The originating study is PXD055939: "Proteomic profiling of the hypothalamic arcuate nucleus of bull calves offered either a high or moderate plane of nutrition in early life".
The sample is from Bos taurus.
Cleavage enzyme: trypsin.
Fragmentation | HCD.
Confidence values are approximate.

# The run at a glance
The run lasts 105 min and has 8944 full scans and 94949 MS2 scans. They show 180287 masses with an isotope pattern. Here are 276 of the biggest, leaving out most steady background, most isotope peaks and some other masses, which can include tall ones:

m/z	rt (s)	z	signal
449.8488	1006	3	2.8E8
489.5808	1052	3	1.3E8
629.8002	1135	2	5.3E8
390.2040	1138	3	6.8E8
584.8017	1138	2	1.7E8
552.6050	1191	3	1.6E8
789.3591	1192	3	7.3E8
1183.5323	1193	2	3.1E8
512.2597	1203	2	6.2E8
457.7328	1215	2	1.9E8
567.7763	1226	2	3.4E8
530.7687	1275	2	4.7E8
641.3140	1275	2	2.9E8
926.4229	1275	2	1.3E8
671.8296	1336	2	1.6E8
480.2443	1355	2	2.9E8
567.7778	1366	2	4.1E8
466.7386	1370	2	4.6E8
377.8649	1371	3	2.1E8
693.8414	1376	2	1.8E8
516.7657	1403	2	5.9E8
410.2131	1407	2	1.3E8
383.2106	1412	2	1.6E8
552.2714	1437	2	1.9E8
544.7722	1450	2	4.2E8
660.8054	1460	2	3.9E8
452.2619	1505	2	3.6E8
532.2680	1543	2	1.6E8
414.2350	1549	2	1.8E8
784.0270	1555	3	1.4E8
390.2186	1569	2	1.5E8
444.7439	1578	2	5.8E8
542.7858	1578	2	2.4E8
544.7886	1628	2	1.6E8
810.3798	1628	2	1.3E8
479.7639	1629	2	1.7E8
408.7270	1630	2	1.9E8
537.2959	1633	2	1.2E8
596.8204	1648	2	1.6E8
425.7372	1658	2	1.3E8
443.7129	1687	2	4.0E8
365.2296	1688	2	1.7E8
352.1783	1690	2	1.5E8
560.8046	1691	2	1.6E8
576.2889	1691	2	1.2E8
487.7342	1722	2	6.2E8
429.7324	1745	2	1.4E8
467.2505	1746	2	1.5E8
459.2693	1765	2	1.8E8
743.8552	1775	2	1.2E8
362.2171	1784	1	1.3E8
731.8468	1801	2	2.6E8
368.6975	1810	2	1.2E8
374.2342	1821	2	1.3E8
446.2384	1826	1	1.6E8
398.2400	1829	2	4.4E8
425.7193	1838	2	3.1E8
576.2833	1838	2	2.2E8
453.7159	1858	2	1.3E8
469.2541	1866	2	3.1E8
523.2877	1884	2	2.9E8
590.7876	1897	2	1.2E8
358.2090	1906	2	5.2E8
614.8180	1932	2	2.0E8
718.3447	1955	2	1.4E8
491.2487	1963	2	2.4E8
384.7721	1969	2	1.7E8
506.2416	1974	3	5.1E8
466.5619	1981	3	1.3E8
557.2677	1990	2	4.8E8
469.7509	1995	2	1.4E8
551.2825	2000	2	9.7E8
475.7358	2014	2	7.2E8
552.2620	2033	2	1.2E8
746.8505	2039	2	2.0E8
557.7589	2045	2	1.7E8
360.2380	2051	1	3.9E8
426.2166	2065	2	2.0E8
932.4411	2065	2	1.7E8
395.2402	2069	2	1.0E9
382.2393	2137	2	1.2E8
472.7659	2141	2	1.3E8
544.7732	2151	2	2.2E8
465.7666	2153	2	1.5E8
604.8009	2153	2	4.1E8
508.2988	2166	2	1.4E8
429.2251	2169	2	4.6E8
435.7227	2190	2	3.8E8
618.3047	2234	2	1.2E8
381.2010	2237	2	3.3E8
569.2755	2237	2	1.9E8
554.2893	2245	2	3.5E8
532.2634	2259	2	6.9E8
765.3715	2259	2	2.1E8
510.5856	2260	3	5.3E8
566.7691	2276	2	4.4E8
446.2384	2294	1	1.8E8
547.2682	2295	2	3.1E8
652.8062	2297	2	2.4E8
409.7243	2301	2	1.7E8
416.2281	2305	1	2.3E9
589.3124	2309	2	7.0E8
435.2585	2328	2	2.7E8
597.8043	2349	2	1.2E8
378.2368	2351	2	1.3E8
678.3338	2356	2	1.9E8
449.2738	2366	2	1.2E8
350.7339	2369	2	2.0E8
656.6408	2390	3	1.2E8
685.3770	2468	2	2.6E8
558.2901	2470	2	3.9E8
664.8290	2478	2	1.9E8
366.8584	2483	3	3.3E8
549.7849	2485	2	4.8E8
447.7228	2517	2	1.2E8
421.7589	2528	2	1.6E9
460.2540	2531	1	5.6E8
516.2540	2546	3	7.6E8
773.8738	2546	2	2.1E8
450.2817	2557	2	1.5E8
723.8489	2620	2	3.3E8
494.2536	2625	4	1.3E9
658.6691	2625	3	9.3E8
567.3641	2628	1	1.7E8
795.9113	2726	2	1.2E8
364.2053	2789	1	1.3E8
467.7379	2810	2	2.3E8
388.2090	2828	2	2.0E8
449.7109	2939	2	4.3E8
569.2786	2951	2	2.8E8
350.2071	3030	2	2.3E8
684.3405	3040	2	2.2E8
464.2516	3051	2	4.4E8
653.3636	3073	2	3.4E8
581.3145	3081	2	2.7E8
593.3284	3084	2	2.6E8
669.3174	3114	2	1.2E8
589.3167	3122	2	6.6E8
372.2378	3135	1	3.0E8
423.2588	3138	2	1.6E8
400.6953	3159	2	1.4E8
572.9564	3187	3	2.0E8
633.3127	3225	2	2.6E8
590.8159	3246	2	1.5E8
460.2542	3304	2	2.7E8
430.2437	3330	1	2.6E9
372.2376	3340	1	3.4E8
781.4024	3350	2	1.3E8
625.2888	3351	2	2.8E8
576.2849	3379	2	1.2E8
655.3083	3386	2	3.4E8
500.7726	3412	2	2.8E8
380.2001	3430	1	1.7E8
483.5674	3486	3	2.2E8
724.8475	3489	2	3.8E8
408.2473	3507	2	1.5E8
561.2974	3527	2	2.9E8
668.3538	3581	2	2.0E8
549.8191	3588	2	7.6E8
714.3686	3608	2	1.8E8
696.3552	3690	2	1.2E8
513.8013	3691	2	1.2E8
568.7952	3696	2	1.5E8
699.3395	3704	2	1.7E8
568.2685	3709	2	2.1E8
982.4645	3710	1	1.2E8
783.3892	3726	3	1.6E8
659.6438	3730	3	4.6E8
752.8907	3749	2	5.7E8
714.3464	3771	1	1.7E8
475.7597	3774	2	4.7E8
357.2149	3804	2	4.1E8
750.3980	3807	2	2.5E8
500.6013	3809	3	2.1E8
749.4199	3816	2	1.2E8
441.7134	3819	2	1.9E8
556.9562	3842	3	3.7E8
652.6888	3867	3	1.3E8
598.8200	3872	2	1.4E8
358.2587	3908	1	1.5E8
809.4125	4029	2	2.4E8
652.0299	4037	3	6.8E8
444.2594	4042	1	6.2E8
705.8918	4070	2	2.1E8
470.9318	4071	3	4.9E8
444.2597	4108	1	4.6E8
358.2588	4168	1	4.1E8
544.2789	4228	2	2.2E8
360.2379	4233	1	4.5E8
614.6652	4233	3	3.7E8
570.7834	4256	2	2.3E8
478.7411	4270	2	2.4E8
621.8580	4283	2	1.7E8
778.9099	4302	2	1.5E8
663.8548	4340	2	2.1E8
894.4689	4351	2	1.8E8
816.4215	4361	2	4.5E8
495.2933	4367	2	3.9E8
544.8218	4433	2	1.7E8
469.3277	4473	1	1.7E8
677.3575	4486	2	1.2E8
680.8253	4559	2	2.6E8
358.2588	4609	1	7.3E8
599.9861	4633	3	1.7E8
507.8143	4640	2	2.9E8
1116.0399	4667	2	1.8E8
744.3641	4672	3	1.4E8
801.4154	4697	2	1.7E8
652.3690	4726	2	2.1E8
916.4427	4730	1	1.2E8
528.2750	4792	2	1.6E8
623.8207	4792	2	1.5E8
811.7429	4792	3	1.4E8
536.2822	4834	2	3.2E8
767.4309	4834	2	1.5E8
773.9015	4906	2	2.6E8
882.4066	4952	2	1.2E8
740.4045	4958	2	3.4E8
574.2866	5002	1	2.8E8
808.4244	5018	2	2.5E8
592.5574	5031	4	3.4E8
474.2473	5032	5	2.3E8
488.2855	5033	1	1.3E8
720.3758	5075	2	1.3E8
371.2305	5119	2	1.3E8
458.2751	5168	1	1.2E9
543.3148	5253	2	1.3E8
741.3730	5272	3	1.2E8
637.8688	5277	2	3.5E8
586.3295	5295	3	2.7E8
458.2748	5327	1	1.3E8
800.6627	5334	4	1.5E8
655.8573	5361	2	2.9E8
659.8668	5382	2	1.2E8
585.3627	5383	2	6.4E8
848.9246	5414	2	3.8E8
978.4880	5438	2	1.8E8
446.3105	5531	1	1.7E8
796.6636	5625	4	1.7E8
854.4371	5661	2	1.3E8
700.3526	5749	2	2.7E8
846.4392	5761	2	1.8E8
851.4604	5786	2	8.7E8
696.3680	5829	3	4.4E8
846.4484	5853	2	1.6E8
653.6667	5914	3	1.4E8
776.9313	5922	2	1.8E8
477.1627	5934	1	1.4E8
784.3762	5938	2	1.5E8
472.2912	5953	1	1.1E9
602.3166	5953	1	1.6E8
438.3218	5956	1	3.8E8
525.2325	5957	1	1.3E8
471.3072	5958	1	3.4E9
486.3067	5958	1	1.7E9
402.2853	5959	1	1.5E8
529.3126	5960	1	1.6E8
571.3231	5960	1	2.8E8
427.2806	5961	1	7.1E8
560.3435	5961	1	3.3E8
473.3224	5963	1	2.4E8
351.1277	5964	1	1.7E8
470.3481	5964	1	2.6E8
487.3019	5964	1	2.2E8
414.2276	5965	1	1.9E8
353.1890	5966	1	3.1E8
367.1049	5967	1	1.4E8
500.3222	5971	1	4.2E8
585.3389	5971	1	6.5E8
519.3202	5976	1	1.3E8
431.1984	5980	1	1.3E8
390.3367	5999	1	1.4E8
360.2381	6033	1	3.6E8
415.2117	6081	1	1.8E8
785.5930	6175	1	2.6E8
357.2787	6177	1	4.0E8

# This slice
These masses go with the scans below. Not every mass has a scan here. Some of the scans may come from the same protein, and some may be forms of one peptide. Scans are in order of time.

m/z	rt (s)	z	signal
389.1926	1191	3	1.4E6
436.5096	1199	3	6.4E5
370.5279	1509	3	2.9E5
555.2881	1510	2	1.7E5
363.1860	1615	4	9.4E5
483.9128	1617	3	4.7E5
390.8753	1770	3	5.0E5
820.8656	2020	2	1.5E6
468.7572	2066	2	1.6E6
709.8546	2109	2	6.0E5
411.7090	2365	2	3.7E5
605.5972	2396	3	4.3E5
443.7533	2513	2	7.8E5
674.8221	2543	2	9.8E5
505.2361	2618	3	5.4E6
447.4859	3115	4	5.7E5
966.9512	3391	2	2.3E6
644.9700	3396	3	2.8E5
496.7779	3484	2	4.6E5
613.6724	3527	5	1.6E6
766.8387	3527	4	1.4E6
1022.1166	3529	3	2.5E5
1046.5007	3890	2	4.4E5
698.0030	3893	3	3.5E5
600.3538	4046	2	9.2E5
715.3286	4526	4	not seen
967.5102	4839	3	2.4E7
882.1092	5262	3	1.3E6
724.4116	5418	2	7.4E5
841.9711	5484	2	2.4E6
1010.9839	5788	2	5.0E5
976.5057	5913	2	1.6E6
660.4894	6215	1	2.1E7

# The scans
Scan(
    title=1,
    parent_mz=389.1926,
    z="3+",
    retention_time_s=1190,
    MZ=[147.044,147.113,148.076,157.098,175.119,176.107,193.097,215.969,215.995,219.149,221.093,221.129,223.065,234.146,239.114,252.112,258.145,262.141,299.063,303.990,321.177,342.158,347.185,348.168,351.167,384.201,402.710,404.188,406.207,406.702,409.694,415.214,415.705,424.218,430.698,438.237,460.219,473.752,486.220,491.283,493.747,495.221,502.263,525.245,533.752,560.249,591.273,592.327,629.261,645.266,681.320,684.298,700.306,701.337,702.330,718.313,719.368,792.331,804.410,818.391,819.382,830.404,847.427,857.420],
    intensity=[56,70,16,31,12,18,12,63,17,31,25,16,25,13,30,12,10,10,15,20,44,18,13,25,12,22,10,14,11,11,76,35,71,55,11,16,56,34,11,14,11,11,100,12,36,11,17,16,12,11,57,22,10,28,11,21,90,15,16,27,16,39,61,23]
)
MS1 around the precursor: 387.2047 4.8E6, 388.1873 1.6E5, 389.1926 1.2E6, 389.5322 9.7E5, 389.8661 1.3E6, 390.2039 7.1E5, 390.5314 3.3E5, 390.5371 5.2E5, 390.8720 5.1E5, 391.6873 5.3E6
Potential peptides:
  VFTHNEYQK	0.99
Protein: 5-formyltetrahydrofolate cyclo-ligase (MTHFS, Q1RMT3)
Fragment ions: y1 at 147.113, a2 at 219.149, y2-NH3 at 258.145, y6++ at 409.694, y3 at 438.237, y7++ at 460.219, y8++ at 533.752, y5 at 681.320

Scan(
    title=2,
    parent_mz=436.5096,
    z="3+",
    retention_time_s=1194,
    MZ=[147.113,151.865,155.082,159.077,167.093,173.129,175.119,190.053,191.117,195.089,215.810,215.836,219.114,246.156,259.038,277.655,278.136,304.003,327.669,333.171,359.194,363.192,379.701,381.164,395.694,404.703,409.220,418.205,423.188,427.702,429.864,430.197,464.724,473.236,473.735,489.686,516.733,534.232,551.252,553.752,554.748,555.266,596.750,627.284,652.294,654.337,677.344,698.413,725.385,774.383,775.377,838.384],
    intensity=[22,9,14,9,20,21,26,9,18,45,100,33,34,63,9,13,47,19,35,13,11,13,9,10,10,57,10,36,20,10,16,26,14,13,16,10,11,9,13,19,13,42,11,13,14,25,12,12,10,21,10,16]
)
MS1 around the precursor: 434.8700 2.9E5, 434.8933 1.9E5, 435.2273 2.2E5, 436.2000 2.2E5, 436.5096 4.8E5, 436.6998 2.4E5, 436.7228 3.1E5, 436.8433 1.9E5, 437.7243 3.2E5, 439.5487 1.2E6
Potential peptides:
  DC(cam)GHWTQM(ox)EK	0.90
Protein: Epoxide hydrolase 2 (EPHX2, A0ABI0NXD2)
Fragment ions: y1 at 147.113, y3-CH4SO at 359.194, y3 at 423.188, y8++ at 516.733, y4-NH3 at 534.232, y4 at 551.252, y9++ at 596.750, y5 at 652.294, y6-CH4SO at 774.383, y6 at 838.384

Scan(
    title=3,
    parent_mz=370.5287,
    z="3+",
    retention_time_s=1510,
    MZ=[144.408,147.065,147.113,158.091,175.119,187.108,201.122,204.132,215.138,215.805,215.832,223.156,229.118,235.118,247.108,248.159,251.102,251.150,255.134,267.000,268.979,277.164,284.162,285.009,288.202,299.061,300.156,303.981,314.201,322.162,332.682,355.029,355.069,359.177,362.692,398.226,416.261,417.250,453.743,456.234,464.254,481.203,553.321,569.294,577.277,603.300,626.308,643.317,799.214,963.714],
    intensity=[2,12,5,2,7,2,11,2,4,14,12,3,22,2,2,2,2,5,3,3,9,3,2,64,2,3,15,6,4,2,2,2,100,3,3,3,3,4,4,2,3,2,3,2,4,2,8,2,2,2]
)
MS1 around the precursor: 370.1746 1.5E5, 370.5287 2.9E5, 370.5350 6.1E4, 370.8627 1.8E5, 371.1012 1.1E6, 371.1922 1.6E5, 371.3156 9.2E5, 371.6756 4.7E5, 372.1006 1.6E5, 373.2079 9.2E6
Potential peptides:
  NAELEHQLR	0.85
  another sequence or form	0.15
Protein: Homer scaffold protein 3 (HOMER3, F1MW19)
Fragment ions: a2 at 158.091, y1 at 175.119, y4++ at 277.164, y2 at 288.202, y5-H2O++ at 332.682, y6++ at 398.226, y3 at 416.261, y7-H2O++ at 453.743, y4 at 553.321

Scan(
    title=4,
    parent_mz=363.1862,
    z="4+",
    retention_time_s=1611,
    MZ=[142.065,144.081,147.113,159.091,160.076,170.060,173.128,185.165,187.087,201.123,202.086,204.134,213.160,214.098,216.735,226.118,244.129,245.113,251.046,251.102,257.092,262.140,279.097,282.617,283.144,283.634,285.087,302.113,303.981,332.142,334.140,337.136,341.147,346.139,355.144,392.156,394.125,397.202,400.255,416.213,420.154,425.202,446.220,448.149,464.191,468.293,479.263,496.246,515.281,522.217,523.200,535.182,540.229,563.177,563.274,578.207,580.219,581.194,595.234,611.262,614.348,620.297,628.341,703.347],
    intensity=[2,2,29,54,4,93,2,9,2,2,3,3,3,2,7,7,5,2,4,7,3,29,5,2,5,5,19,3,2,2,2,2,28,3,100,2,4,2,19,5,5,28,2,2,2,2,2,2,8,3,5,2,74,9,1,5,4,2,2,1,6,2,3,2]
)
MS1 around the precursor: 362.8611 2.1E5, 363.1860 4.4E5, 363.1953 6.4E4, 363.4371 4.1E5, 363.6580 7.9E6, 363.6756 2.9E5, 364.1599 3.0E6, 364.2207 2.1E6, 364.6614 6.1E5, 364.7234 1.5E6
Potential peptides:
  IPNDGHISHFQGK	0.90
Protein: Neural cell adhesion molecule L1-like protein (CHL1, A0A3Q1NDP4)
Fragment ions: y1 at 147.113, y2 at 204.134, y12+++ at 446.220, y4 at 479.263, y10++ at 563.274, y11++ at 620.297, y6 at 703.347

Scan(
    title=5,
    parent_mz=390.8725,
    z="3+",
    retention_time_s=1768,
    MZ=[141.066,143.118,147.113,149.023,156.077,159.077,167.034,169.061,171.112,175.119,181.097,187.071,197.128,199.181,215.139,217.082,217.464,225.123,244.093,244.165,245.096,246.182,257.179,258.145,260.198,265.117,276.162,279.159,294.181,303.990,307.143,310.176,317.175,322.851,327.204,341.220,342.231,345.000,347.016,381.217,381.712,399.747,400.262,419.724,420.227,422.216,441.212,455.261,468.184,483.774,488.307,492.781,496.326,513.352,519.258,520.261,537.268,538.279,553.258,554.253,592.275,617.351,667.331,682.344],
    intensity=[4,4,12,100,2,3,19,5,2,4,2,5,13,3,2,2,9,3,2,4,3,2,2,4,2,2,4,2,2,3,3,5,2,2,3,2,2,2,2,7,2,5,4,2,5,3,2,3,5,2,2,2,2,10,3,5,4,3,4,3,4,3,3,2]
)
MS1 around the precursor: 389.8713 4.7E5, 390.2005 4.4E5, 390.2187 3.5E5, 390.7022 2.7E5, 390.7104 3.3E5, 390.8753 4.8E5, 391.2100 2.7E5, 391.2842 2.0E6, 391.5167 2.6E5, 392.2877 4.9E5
Potential peptides:
  EGGEDGILRPK	0.90
Protein: Transforming growth factor beta receptor type 3 (TGFBR3, A0A3Q1M0W4)
Fragment ions: y1 at 147.113, a2 at 159.077, b2-H2O at 169.061, b2 at 187.071, b3 at 244.093, y2 at 244.165, y4++ at 257.179, y6++ at 342.231, y7++ at 399.747, y3 at 400.262, y8-H2O++ at 455.261, y9-H2O++ at 483.774, y9++ at 492.781, y4-NH3 at 496.326, y4 at 513.352

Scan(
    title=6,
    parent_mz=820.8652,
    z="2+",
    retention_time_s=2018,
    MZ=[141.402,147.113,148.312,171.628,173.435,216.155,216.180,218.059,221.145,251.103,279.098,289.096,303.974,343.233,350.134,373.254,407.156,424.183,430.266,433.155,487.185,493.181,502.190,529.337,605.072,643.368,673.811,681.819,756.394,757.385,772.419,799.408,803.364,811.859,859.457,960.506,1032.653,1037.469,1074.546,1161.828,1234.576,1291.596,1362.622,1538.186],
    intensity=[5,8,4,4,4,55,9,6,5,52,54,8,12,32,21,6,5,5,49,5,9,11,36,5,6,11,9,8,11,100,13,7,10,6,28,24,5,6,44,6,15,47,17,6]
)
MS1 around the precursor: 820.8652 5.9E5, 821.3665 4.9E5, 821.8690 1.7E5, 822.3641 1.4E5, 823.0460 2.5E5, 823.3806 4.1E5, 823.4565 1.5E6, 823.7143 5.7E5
Potential peptides:
  DYAGC(cam)NTSENVSPVK	0.99
Protein: Myelin protein zero-like protein 1 (MPZL1, Q32PI9)
Fragment ions: y1 at 147.113, GC(cam) internal at 218.059, a2 at 251.103, b2 at 279.098, AGC(cam) internal at 289.096, y3 at 343.233, b3 at 350.134, b4 at 407.156, y4 at 430.266, y5 at 529.337, y6 at 643.368, y13++ at 681.819, y7 at 772.419, precursor-H2O++ at 811.859, y8 at 859.457, y9 at 960.506, y10 at 1074.546, y11 at 1234.576, y12 at 1291.596, y13 at 1362.622

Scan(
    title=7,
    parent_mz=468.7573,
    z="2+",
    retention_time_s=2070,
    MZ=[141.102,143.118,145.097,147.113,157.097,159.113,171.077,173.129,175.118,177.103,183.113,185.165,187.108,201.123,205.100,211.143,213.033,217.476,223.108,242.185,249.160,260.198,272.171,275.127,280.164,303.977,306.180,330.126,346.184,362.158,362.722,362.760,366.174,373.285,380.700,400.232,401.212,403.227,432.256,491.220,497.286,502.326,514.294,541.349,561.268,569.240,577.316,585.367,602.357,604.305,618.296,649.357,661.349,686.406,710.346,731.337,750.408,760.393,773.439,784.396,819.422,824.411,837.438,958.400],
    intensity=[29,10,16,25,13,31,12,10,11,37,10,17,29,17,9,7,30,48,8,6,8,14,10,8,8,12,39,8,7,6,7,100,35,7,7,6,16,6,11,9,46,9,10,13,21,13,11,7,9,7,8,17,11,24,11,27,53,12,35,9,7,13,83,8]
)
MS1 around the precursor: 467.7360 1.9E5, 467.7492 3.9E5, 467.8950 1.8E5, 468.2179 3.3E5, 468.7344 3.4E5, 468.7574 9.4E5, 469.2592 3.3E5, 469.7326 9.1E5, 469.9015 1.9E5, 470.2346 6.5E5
Potential peptides:
  VSTM(ox)EIIK	0.99
Protein: Epoxide hydrolase 2 (EPHX2, A0ABI0NXD2)
Fragment ions: y1 at 147.113, a2 at 159.113, b2 at 187.108, y2-H2O at 242.185, y2 at 260.198, y3 at 373.285, TM(ox)EI internal at 491.220, y4 at 502.326, y5 at 649.357, y6-CH4SO at 686.406, y6 at 750.408, y7-CH4SO at 773.439, y7-H2O at 819.422, y7 at 837.438

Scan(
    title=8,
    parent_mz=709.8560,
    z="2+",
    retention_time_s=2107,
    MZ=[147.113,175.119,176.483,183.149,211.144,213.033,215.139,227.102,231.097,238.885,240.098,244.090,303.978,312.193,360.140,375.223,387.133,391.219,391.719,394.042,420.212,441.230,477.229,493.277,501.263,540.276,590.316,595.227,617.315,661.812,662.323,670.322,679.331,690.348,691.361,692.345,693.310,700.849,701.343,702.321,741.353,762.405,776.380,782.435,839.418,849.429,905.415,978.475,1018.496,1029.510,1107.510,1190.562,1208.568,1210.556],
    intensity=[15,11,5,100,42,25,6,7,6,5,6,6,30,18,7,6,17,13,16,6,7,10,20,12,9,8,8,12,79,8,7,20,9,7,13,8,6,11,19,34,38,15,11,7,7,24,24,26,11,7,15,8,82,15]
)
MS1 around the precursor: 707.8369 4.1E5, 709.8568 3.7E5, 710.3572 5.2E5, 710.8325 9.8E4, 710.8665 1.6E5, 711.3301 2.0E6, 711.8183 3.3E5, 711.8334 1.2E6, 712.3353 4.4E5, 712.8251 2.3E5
Potential peptides:
  PITEESATLGEGSK	0.99
Protein: Neural cell adhesion molecule L1-like protein (CHL1, A0A3Q1NDP4)
Fragment ions: y1 at 147.113, a2 at 183.149, b2 at 211.144, IT internal at 215.139, TE internal at 231.097, b3 at 312.193, TEE internal at 360.140, y4 at 420.212, b4 at 441.230, y5 at 477.229, y6 at 590.316, y7 at 691.361, precursor-H2O++ at 700.849, precursor-NH3++ at 701.343, y8 at 762.405, y9 at 849.429, y10 at 978.475, y11 at 1107.510, y12-H2O at 1190.562, y12 at 1208.568

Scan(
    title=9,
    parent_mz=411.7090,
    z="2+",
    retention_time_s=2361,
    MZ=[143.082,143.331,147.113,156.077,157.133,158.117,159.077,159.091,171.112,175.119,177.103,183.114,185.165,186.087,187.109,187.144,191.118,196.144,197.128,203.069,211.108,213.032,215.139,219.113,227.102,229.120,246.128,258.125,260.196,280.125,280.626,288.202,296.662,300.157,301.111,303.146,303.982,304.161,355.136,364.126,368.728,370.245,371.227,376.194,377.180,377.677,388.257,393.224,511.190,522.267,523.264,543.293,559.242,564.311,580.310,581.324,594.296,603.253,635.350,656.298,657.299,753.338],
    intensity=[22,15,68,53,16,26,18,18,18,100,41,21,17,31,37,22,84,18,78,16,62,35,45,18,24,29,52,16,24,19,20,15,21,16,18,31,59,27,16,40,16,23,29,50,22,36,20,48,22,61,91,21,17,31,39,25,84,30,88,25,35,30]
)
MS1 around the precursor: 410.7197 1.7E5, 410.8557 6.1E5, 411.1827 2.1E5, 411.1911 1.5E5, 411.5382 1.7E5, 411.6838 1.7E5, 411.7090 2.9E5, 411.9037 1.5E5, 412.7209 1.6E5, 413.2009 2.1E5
Potential peptides:
  (ac)-SVAFSNR	0.90
Protein: Allograft inflammatory factor 1 (AIF1L, A0JNQ0)
Fragment ions: y1 at 175.119, b2-H2O at 211.108, b2 at 229.120, b3 at 300.157, y3 at 376.194, y4 at 523.264, y5 at 594.296

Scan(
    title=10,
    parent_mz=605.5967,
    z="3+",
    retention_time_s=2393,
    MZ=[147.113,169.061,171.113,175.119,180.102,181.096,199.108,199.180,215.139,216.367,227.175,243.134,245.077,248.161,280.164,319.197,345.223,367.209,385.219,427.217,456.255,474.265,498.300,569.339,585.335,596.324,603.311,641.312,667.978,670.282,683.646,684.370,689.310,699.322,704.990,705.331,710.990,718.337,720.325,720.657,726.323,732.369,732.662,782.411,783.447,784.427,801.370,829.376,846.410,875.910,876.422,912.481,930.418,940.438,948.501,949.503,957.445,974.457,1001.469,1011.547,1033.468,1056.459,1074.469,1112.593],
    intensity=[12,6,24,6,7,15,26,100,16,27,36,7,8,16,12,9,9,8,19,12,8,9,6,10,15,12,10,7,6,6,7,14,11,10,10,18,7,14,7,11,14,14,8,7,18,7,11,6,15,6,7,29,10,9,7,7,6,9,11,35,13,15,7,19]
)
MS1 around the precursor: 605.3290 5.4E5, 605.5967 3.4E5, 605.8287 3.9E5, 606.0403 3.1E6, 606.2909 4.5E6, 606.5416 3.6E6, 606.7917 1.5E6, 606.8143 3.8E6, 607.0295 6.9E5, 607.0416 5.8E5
Potential peptides:
  EHLLDDEDEDEEAVR as its M+1 isotope	0.90
Protein: WD repeat-containing protein 7 (WDR7, E1BEC1)
Fragment ions: y1 at 175.119, y3 at 345.223, y4-H2O at 456.255, y4 at 474.265, y5 at 603.311, b6-H2O at 705.331, y6 at 718.337, y7-H2O at 829.376

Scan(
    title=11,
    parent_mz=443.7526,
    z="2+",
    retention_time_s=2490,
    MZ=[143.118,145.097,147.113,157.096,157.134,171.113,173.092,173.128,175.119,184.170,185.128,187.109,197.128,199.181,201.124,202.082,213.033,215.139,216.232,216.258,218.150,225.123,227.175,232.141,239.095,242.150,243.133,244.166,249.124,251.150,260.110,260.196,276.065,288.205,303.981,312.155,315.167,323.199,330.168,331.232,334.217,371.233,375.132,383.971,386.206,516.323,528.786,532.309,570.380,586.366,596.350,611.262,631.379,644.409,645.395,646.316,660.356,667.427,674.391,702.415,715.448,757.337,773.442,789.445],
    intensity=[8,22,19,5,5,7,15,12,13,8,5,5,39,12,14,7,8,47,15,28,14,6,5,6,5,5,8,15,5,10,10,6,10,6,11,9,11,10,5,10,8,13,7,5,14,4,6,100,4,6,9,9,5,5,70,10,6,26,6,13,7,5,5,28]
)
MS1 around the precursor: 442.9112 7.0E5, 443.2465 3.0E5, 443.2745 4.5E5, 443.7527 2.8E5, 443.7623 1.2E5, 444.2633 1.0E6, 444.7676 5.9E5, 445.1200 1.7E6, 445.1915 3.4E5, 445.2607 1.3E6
Potential peptides:
  (ac)-AAAVAVSGAK	0.90
Protein: 5-formyltetrahydrofolate cyclo-ligase (MTHFS, Q1RMT3)
Fragment ions: y1 at 147.113, a2 at 157.096, y2-NH3 at 201.124, y2 at 218.150, AAV internal at 242.150, AVSG internal at 315.167, y6 at 532.309, y7 at 631.379, y8 at 702.415

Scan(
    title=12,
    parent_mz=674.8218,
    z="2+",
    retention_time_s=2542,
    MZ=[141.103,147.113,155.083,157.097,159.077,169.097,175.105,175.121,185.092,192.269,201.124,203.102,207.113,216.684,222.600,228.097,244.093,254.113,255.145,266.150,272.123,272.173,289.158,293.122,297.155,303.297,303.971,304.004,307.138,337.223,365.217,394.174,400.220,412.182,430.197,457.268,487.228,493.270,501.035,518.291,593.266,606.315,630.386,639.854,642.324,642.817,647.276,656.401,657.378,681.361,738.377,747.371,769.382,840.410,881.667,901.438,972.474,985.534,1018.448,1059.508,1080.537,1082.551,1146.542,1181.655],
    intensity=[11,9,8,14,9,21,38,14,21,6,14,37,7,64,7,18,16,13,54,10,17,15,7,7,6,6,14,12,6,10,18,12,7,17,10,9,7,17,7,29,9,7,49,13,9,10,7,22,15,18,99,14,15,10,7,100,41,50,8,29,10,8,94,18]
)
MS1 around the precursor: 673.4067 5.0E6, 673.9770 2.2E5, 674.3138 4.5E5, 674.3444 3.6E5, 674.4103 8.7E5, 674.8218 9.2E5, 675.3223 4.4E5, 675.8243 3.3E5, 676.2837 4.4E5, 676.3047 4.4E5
Potential peptides:
  TTSSAYGYTLER	0.99
Protein: Pyruvate dehydrogenase phosphatase regulatory subunit, mitochondrial (PDPR, O46504)
Fragment ions: SA internal at 159.077, a2 at 175.105, y1 at 175.121, b2-H2O at 185.092, b2 at 203.102, b3-H2O at 272.123, y3-NH3 at 400.220, b5-H2O at 430.197, y4 at 518.291, y5 at 681.361, y6 at 738.377, y7 at 901.438, y8 at 972.474, y9 at 1059.508, y10 at 1146.542

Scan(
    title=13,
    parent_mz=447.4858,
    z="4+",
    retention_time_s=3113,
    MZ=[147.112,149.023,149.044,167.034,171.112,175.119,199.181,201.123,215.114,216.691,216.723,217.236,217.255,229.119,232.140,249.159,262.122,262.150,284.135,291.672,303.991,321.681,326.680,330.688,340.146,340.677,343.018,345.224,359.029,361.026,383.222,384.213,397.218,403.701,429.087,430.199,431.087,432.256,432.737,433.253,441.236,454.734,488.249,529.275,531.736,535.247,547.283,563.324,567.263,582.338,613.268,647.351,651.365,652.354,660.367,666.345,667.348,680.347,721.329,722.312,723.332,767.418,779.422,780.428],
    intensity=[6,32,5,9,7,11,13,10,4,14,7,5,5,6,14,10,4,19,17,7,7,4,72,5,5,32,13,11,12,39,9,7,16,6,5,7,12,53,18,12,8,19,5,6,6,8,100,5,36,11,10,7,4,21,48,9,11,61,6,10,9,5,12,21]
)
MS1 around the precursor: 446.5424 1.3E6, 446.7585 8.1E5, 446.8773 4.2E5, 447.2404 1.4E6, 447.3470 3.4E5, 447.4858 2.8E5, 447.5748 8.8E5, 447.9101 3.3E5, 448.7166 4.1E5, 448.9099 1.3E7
Potential peptides:
  IHPVEAFEPGAEHVVR	0.90
Protein: Neural cell adhesion molecule L1-like protein (CHL1, A0A3Q1NDP4)
Fragment ions: y1 at 175.119, y7++ at 384.213, y8++ at 432.737, y9-H2O++ at 488.249, b6 at 647.351, y7 at 767.418

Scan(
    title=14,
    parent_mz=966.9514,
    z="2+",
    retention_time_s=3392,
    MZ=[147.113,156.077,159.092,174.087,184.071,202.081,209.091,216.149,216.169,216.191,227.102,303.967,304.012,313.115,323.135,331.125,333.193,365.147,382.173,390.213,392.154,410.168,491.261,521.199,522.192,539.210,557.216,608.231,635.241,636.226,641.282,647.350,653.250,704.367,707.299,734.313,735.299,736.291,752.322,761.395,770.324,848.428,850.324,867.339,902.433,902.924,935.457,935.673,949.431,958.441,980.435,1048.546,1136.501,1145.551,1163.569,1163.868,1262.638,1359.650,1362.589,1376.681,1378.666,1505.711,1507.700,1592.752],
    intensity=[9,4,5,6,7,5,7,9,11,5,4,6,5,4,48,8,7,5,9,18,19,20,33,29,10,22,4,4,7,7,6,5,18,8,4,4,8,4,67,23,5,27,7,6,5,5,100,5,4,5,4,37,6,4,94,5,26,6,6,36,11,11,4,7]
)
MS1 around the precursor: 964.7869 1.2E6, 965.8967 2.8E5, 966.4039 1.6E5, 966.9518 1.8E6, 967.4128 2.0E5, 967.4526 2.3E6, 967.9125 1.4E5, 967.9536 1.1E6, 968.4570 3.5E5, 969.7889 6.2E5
Potential peptides:
  EPNSENVDISSGGGVTGWK	0.99
Protein: small monomeric GTPase (RAB10, A6QLS9)
Fragment ions: y1 at 147.113, imm(W) at 159.092, NS-CO internal at 174.087, NS-H2O internal at 184.071, NS internal at 202.081, b2-H2O at 209.091, b2 at 227.102, NSE-H2O internal at 313.115, b3-H2O at 323.135, NSE internal at 331.125, y2 at 333.193, y3 at 390.213, b4-H2O at 410.168, y4 at 491.261, b5-H2O at 539.210, b5 at 557.216, y6 at 647.350, b6-H2O at 653.250, y7 at 704.367, b7-H2O at 752.322, y8 at 761.395, b7 at 770.324, y9 at 848.428, b8-H2O at 867.339, y18++ at 902.433, y10 at 935.457, precursor-NH3++ at 958.441, b9-H2O at 980.435, y11 at 1048.546, y12-H2O at 1145.551, y12 at 1163.569, y13 at 1262.638, y14-NH3 at 1359.650, y14 at 1376.681, y15 at 1505.711, y16 at 1592.752

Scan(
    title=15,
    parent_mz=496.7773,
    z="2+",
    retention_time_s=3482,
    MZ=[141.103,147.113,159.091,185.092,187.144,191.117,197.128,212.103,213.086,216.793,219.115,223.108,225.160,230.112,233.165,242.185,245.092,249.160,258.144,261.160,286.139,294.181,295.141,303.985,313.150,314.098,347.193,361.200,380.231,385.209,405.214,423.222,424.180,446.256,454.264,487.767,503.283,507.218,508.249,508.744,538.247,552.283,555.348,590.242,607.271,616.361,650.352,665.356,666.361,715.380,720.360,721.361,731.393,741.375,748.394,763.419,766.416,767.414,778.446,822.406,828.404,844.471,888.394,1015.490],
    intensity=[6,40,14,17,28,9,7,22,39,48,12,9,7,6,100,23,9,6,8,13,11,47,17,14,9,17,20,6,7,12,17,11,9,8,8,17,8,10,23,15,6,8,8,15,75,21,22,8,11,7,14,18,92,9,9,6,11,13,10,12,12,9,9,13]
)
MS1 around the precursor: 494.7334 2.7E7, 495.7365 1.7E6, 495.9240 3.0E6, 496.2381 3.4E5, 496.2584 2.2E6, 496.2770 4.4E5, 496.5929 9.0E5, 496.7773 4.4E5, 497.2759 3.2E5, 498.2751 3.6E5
Potential peptides:
  FLVIEENK as its M+1 isotope	0.60
  TQLVEQFK	0.15
  another sequence or form	0.25
The evidence is split between these peptides.
Protein: Cystic fibrosis transmembrane conductance regulator (CFTR, P35071), if the peptide is right
Fragment ions for the first candidate: y1 at 147.113, a2 at 233.165, b2 at 261.160, precursor-NH3++ at 487.767, b6 at 731.393, b7-NH3 at 828.404, y7 at 844.471

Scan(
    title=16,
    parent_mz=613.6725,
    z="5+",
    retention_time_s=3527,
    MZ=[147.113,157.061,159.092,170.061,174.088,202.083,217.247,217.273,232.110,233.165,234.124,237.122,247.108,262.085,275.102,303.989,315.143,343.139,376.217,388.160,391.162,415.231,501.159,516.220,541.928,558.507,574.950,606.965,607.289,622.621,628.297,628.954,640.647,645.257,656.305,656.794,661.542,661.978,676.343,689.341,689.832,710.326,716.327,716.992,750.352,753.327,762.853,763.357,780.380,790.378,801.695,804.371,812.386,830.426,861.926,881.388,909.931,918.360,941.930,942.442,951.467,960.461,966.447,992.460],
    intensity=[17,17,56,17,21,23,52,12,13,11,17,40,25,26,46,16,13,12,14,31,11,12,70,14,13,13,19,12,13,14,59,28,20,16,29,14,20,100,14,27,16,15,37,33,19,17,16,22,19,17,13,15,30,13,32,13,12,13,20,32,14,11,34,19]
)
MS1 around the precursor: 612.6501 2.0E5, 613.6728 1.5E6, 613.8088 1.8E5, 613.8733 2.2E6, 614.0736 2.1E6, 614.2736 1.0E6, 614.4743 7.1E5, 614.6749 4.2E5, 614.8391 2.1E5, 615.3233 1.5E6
Potential peptides:
  NSWQEGDTYTC(cam)VVM(ox)HEALHNHYTQK	0.99
Protein: Ig-like domain-containing protein (A0A3Q1M3L6)
Fragment ions: y1 at 147.113, imm(W) at 159.092, a2 at 174.088, b2 at 202.083, TC(cam) internal at 262.085, WQ internal at 315.143, y3 at 376.217, b3 at 388.160, b4 at 516.220, y13+++ at 541.928, y14+++ at 574.950, y15+++ at 628.297, b5 at 645.257, y16+++ at 661.978, y5 at 676.343, y11++ at 689.341, y17+++ at 716.327, y12++ at 762.853, y12++ isotope at 763.357, y6 at 790.378, y13++ at 812.386, y14++ at 861.926, b8 at 918.360, y15++ at 941.930, y16-CH4SO++ at 960.461, y16++ at 992.460

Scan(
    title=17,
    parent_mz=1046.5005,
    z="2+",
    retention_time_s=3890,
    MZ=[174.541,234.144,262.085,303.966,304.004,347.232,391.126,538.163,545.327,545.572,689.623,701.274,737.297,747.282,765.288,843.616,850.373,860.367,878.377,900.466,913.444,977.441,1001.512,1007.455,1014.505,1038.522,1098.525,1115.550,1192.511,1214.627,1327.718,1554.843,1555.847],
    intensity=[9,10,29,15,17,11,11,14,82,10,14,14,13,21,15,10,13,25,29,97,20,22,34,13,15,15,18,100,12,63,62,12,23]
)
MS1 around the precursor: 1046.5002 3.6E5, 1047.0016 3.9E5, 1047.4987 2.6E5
Potential peptides:
  TC(cam)EM(ox)GGLLVNTPEEPTLSK	0.99
Protein: Epoxide hydrolase 2 (EPHX2, A0ABI0NXD2)
Fragment ions: y2 at 234.144, b2 at 262.085, y3 at 347.232, b3 at 391.126, b4 at 538.163, y5 at 545.327, a7 at 737.297, b7-H2O at 747.282, b7 at 765.288, a8 at 850.373, b8-H2O at 860.367, b8 at 878.377, y8 at 900.466, b9-CH4SO at 913.444, b9 at 977.441, y9 at 1001.512, precursor-CH4SO++ at 1014.505, y10-NH3 at 1098.525, y10 at 1115.550, y11 at 1214.627, y12 at 1327.718, y15 at 1554.843

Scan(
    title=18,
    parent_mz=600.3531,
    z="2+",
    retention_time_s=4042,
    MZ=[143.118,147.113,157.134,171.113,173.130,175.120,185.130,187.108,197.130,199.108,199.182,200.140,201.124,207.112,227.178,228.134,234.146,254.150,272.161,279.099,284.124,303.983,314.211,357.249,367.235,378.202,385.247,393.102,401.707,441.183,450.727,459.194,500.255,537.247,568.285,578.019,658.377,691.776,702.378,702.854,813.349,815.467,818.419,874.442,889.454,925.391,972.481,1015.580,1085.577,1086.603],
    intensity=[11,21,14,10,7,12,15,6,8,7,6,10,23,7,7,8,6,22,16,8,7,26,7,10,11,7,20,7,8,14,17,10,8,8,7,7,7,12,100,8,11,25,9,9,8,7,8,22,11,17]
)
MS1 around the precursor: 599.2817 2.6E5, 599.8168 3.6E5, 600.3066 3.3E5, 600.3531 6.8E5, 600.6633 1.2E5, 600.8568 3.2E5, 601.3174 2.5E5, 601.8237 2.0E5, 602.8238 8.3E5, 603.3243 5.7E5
Potential peptides:
  IASLLPINSGSK	0.99
Protein: Sorting nexin-1 (SNX1, Q05B62)
Fragment ions: y1 at 147.113, a2 at 157.134, SL-CO internal at 173.130, b2 at 185.130, LL-CO internal at 199.182, IN-CO internal at 200.140, SL internal at 201.124, LL internal at 227.178, IN internal at 228.134, y2 at 234.146, b3-H2O at 254.150, b3 at 272.161, SLL internal at 314.211, a4 at 357.249, b4-H2O at 367.235, y4 at 378.202, b4 at 385.247, y7 at 702.378, y8 at 815.467, y10 at 1015.580

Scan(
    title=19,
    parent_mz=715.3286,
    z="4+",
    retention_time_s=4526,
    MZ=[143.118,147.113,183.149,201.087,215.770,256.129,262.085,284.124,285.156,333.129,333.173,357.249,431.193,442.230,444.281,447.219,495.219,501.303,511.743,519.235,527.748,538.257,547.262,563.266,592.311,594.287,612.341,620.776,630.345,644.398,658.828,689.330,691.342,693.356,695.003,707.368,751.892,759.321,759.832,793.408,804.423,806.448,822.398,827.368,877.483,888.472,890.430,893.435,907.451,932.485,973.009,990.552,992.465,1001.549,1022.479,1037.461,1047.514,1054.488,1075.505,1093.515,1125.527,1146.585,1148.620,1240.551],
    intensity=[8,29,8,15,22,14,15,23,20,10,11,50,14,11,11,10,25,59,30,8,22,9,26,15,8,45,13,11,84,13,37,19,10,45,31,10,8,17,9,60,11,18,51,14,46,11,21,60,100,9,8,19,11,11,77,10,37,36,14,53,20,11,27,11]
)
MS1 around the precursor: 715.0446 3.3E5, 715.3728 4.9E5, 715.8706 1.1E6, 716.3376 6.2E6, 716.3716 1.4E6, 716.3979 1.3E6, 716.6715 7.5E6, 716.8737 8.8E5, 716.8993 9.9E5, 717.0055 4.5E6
Potential peptides: unknown
Part of the spectrum fits: GLNVDQLNMLGEK [z=2] - y1 at 147.113, b3 at 285.156, y6 at 691.342, y7 at 804.423, y8 at 932.485, y9 at 1047.514, y10 at 1146.585

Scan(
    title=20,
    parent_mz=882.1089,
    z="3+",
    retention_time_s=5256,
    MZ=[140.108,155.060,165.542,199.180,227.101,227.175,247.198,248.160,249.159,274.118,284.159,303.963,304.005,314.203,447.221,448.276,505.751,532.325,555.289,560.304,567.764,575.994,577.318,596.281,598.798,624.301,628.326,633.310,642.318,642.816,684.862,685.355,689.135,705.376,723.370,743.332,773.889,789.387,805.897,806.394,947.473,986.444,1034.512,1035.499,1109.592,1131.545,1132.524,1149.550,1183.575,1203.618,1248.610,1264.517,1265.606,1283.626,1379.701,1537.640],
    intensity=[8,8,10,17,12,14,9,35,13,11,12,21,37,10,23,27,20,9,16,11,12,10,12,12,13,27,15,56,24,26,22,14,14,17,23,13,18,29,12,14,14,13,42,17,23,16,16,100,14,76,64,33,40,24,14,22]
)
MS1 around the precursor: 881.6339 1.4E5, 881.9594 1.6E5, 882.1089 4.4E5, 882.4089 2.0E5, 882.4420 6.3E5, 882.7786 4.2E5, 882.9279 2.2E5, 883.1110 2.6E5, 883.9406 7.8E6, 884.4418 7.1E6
Potential peptides:
  LPESFLAHDVSSIVDSNQQESITK	0.99
Protein: SPARC-like protein 1 (SPARCL1, Q3SYW7)
Fragment ions: PE internal at 227.101, y2 at 248.160, y4 at 448.276, b9++ at 505.751, b10++ at 555.289, y5 at 577.318, b11++ at 598.798, b12-H2O++ at 633.310, b12++ at 642.318, b12++ isotope at 642.816, y6 at 705.376, b15++ at 805.897, b15++ isotope at 806.394, y8 at 947.473, y9 at 1034.512, y10-NH3 at 1132.524, y10 at 1149.550, y11 at 1248.610, b12-H2O at 1265.606, b12 at 1283.626

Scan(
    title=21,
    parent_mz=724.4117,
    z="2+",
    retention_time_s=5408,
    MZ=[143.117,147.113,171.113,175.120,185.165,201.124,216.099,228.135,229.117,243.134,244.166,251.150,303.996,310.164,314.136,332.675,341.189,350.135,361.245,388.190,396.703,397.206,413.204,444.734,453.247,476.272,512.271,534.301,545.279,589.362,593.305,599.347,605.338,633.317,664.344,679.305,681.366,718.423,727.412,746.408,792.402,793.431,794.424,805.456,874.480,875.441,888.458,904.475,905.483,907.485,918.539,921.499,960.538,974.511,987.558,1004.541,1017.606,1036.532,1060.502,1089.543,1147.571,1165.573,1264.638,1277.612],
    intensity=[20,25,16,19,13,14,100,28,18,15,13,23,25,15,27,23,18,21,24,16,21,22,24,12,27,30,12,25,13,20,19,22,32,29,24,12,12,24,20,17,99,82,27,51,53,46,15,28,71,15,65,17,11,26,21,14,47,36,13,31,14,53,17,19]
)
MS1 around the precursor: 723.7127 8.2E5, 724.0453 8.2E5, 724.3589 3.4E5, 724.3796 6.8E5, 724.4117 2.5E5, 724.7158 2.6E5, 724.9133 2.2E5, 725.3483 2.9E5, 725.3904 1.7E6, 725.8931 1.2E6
Potential peptides:
  ETTVVLSLAPYVR	0.99
Protein: Neural cell adhesion molecule L1-like protein (CHL1, A0A3Q1NDP4)
Fragment ions: y1 at 175.120, b3-H2O at 314.136, b4-H2O at 413.204, b5-H2O at 512.271, y4 at 534.301, y5 at 605.338, y6 at 718.423, y7 at 805.456, y8 at 918.539, y9 at 1017.606
Likely interfering peptide: VAGMDVELTVEER [z=2] - b2 at 171.113, b3 at 228.135, y5 at 633.317, y7 at 875.441, y8 at 974.511, y9 at 1089.543

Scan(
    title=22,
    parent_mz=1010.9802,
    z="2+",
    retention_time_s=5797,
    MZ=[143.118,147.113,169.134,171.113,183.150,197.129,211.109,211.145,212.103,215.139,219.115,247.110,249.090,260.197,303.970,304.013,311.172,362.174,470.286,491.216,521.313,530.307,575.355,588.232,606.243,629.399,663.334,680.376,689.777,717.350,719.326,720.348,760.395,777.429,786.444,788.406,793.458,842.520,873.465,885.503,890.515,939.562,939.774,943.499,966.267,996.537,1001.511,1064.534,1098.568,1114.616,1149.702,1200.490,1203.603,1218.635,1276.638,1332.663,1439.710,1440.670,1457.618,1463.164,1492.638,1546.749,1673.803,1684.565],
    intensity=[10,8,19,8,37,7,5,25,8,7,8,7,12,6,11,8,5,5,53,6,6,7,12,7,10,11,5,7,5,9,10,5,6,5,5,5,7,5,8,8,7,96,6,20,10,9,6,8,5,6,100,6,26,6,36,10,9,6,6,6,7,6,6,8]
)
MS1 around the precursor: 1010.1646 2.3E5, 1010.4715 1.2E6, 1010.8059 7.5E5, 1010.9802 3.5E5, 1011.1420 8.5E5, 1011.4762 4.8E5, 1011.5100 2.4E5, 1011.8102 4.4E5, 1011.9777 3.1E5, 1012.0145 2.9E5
Potential peptides:
  M(ox)VTSFYPDYIAVEWQR	0.40
  another sequence or form	0.60
Protein: Ig-like domain-containing protein (A0A3Q1M3L6), if the peptide is right
Fragment ions: a2 at 219.115, b2 at 247.110, y11++ at 720.348, y6 at 788.406, y8 at 1064.534, y10 at 1276.638, y11 at 1439.710, y13 at 1673.803

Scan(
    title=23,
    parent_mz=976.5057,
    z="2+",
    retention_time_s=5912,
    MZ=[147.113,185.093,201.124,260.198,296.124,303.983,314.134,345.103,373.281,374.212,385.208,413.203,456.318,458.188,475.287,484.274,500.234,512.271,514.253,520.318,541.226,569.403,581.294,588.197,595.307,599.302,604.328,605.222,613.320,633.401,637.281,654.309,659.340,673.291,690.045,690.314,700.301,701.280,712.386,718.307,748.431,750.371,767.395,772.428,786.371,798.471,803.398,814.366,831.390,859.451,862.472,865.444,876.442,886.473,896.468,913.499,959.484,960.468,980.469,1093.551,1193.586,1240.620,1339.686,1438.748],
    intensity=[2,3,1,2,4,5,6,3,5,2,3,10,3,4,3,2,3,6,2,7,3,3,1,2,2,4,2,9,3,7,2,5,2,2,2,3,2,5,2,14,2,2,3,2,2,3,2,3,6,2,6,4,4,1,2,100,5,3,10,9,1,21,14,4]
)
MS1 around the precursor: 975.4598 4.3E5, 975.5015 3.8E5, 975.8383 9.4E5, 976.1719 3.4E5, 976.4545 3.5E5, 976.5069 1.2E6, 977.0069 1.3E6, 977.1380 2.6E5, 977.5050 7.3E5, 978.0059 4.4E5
Potential peptides:
  ISPSEVVFLDNFETNLK	0.99
Protein: Epoxide hydrolase 2 (EPHX2, A0ABI0NXD2)
Fragment ions: y1 at 147.113, b2 at 201.124, y2 at 260.198, PSE-H2O internal at 296.124, PSE internal at 314.134, b4 at 385.208, PSEV internal at 413.203, y4 at 475.287, PSEVV internal at 512.271, b5 at 514.253, b6-H2O at 595.307, y5 at 604.328, b6 at 613.320, PSEVVF internal at 659.340, b7 at 712.386, b8 at 859.451, y7 at 865.444, y15++ at 876.442, y8 at 980.469, y9 at 1093.551, y10 at 1240.620, y11 at 1339.686, y12 at 1438.748

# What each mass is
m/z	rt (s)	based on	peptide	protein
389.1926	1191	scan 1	VFTHNEYQK	MTHFS
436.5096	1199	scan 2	DC(cam)GHWTQM(ox)EK	EPHX2
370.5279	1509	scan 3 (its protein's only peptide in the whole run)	NAELEHQLR	HOMER3 (rests on one peptide)
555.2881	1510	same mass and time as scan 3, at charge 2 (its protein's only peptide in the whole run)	NAELEHQLR	HOMER3 (rests on one peptide)
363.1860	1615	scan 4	IPNDGHISHFQGK	CHL1
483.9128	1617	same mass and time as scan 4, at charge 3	IPNDGHISHFQGK	CHL1
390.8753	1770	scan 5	EGGEDGILRPK	TGFBR3
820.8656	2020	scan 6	DYAGC(cam)NTSENVSPVK	MPZL1
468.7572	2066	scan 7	VSTM(ox)EIIK	EPHX2
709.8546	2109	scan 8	PITEESATLGEGSK	CHL1
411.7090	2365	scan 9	(ac)-SVAFSNR	AIF1L
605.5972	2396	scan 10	EHLLDDEDEDEEAVR as its M+1 isotope	WDR7
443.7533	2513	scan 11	(ac)-AAAVAVSGAK	MTHFS
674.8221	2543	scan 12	TTSSAYGYTLER	PDPR
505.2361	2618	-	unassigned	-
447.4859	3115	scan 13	IHPVEAFEPGAEHVVR	CHL1
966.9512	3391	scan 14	EPNSENVDISSGGGVTGWK	RAB10
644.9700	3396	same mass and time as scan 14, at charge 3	EPNSENVDISSGGGVTGWK	RAB10
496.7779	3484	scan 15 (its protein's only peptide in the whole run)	FLVIEENK as its M+1 isotope (uncertain)	CFTR, if the peptide is right (rests on one peptide)
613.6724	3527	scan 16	NSWQEGDTYTC(cam)VVM(ox)HEALHNHYTQK	Ig-like domain-containing protein (A0A3Q1M3L6)
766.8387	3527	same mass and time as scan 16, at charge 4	NSWQEGDTYTC(cam)VVM(ox)HEALHNHYTQK	Ig-like domain-containing protein (A0A3Q1M3L6)
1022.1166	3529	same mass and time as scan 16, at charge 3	NSWQEGDTYTC(cam)VVM(ox)HEALHNHYTQK	Ig-like domain-containing protein (A0A3Q1M3L6)
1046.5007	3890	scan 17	TC(cam)EM(ox)GGLLVNTPEEPTLSK	EPHX2
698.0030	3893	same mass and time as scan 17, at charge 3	TC(cam)EM(ox)GGLLVNTPEEPTLSK	EPHX2
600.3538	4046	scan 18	IASLLPINSGSK	SNX1
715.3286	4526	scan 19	unassigned	-
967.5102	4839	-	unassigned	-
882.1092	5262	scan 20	LPESFLAHDVSSIVDSNQQESITK	SPARCL1
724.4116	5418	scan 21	ETTVVLSLAPYVR	CHL1
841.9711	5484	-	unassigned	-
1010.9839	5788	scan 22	M(ox)VTSFYPDYIAVEWQR (only a guess)	Ig-like domain-containing protein (A0A3Q1M3L6), if the peptide is right
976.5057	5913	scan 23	ISPSEVVFLDNFETNLK	EPHX2
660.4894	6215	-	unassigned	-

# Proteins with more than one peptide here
- Scans 1 and 11: 2 peptides of 5-formyltetrahydrofolate cyclo-ligase (MTHFS, Q1RMT3). These scans cover residues 2-11 and 41-49 of its 201 residues.
- Scans 2, 7, 17 and 23: 4 peptides of Epoxide hydrolase 2 (EPHX2, A0ABI0NXD2). These scans cover residues 175-191, 369-376, 422-440 and 521-530 of its 555 residues.
- Scans 4, 8, 13 and 21: 4 peptides of Neural cell adhesion molecule L1-like protein (CHL1, A0A3Q1NDP4). These scans cover residues 94-106, 685-697, 1020-1033 and 1048-1063 of its 1225 residues.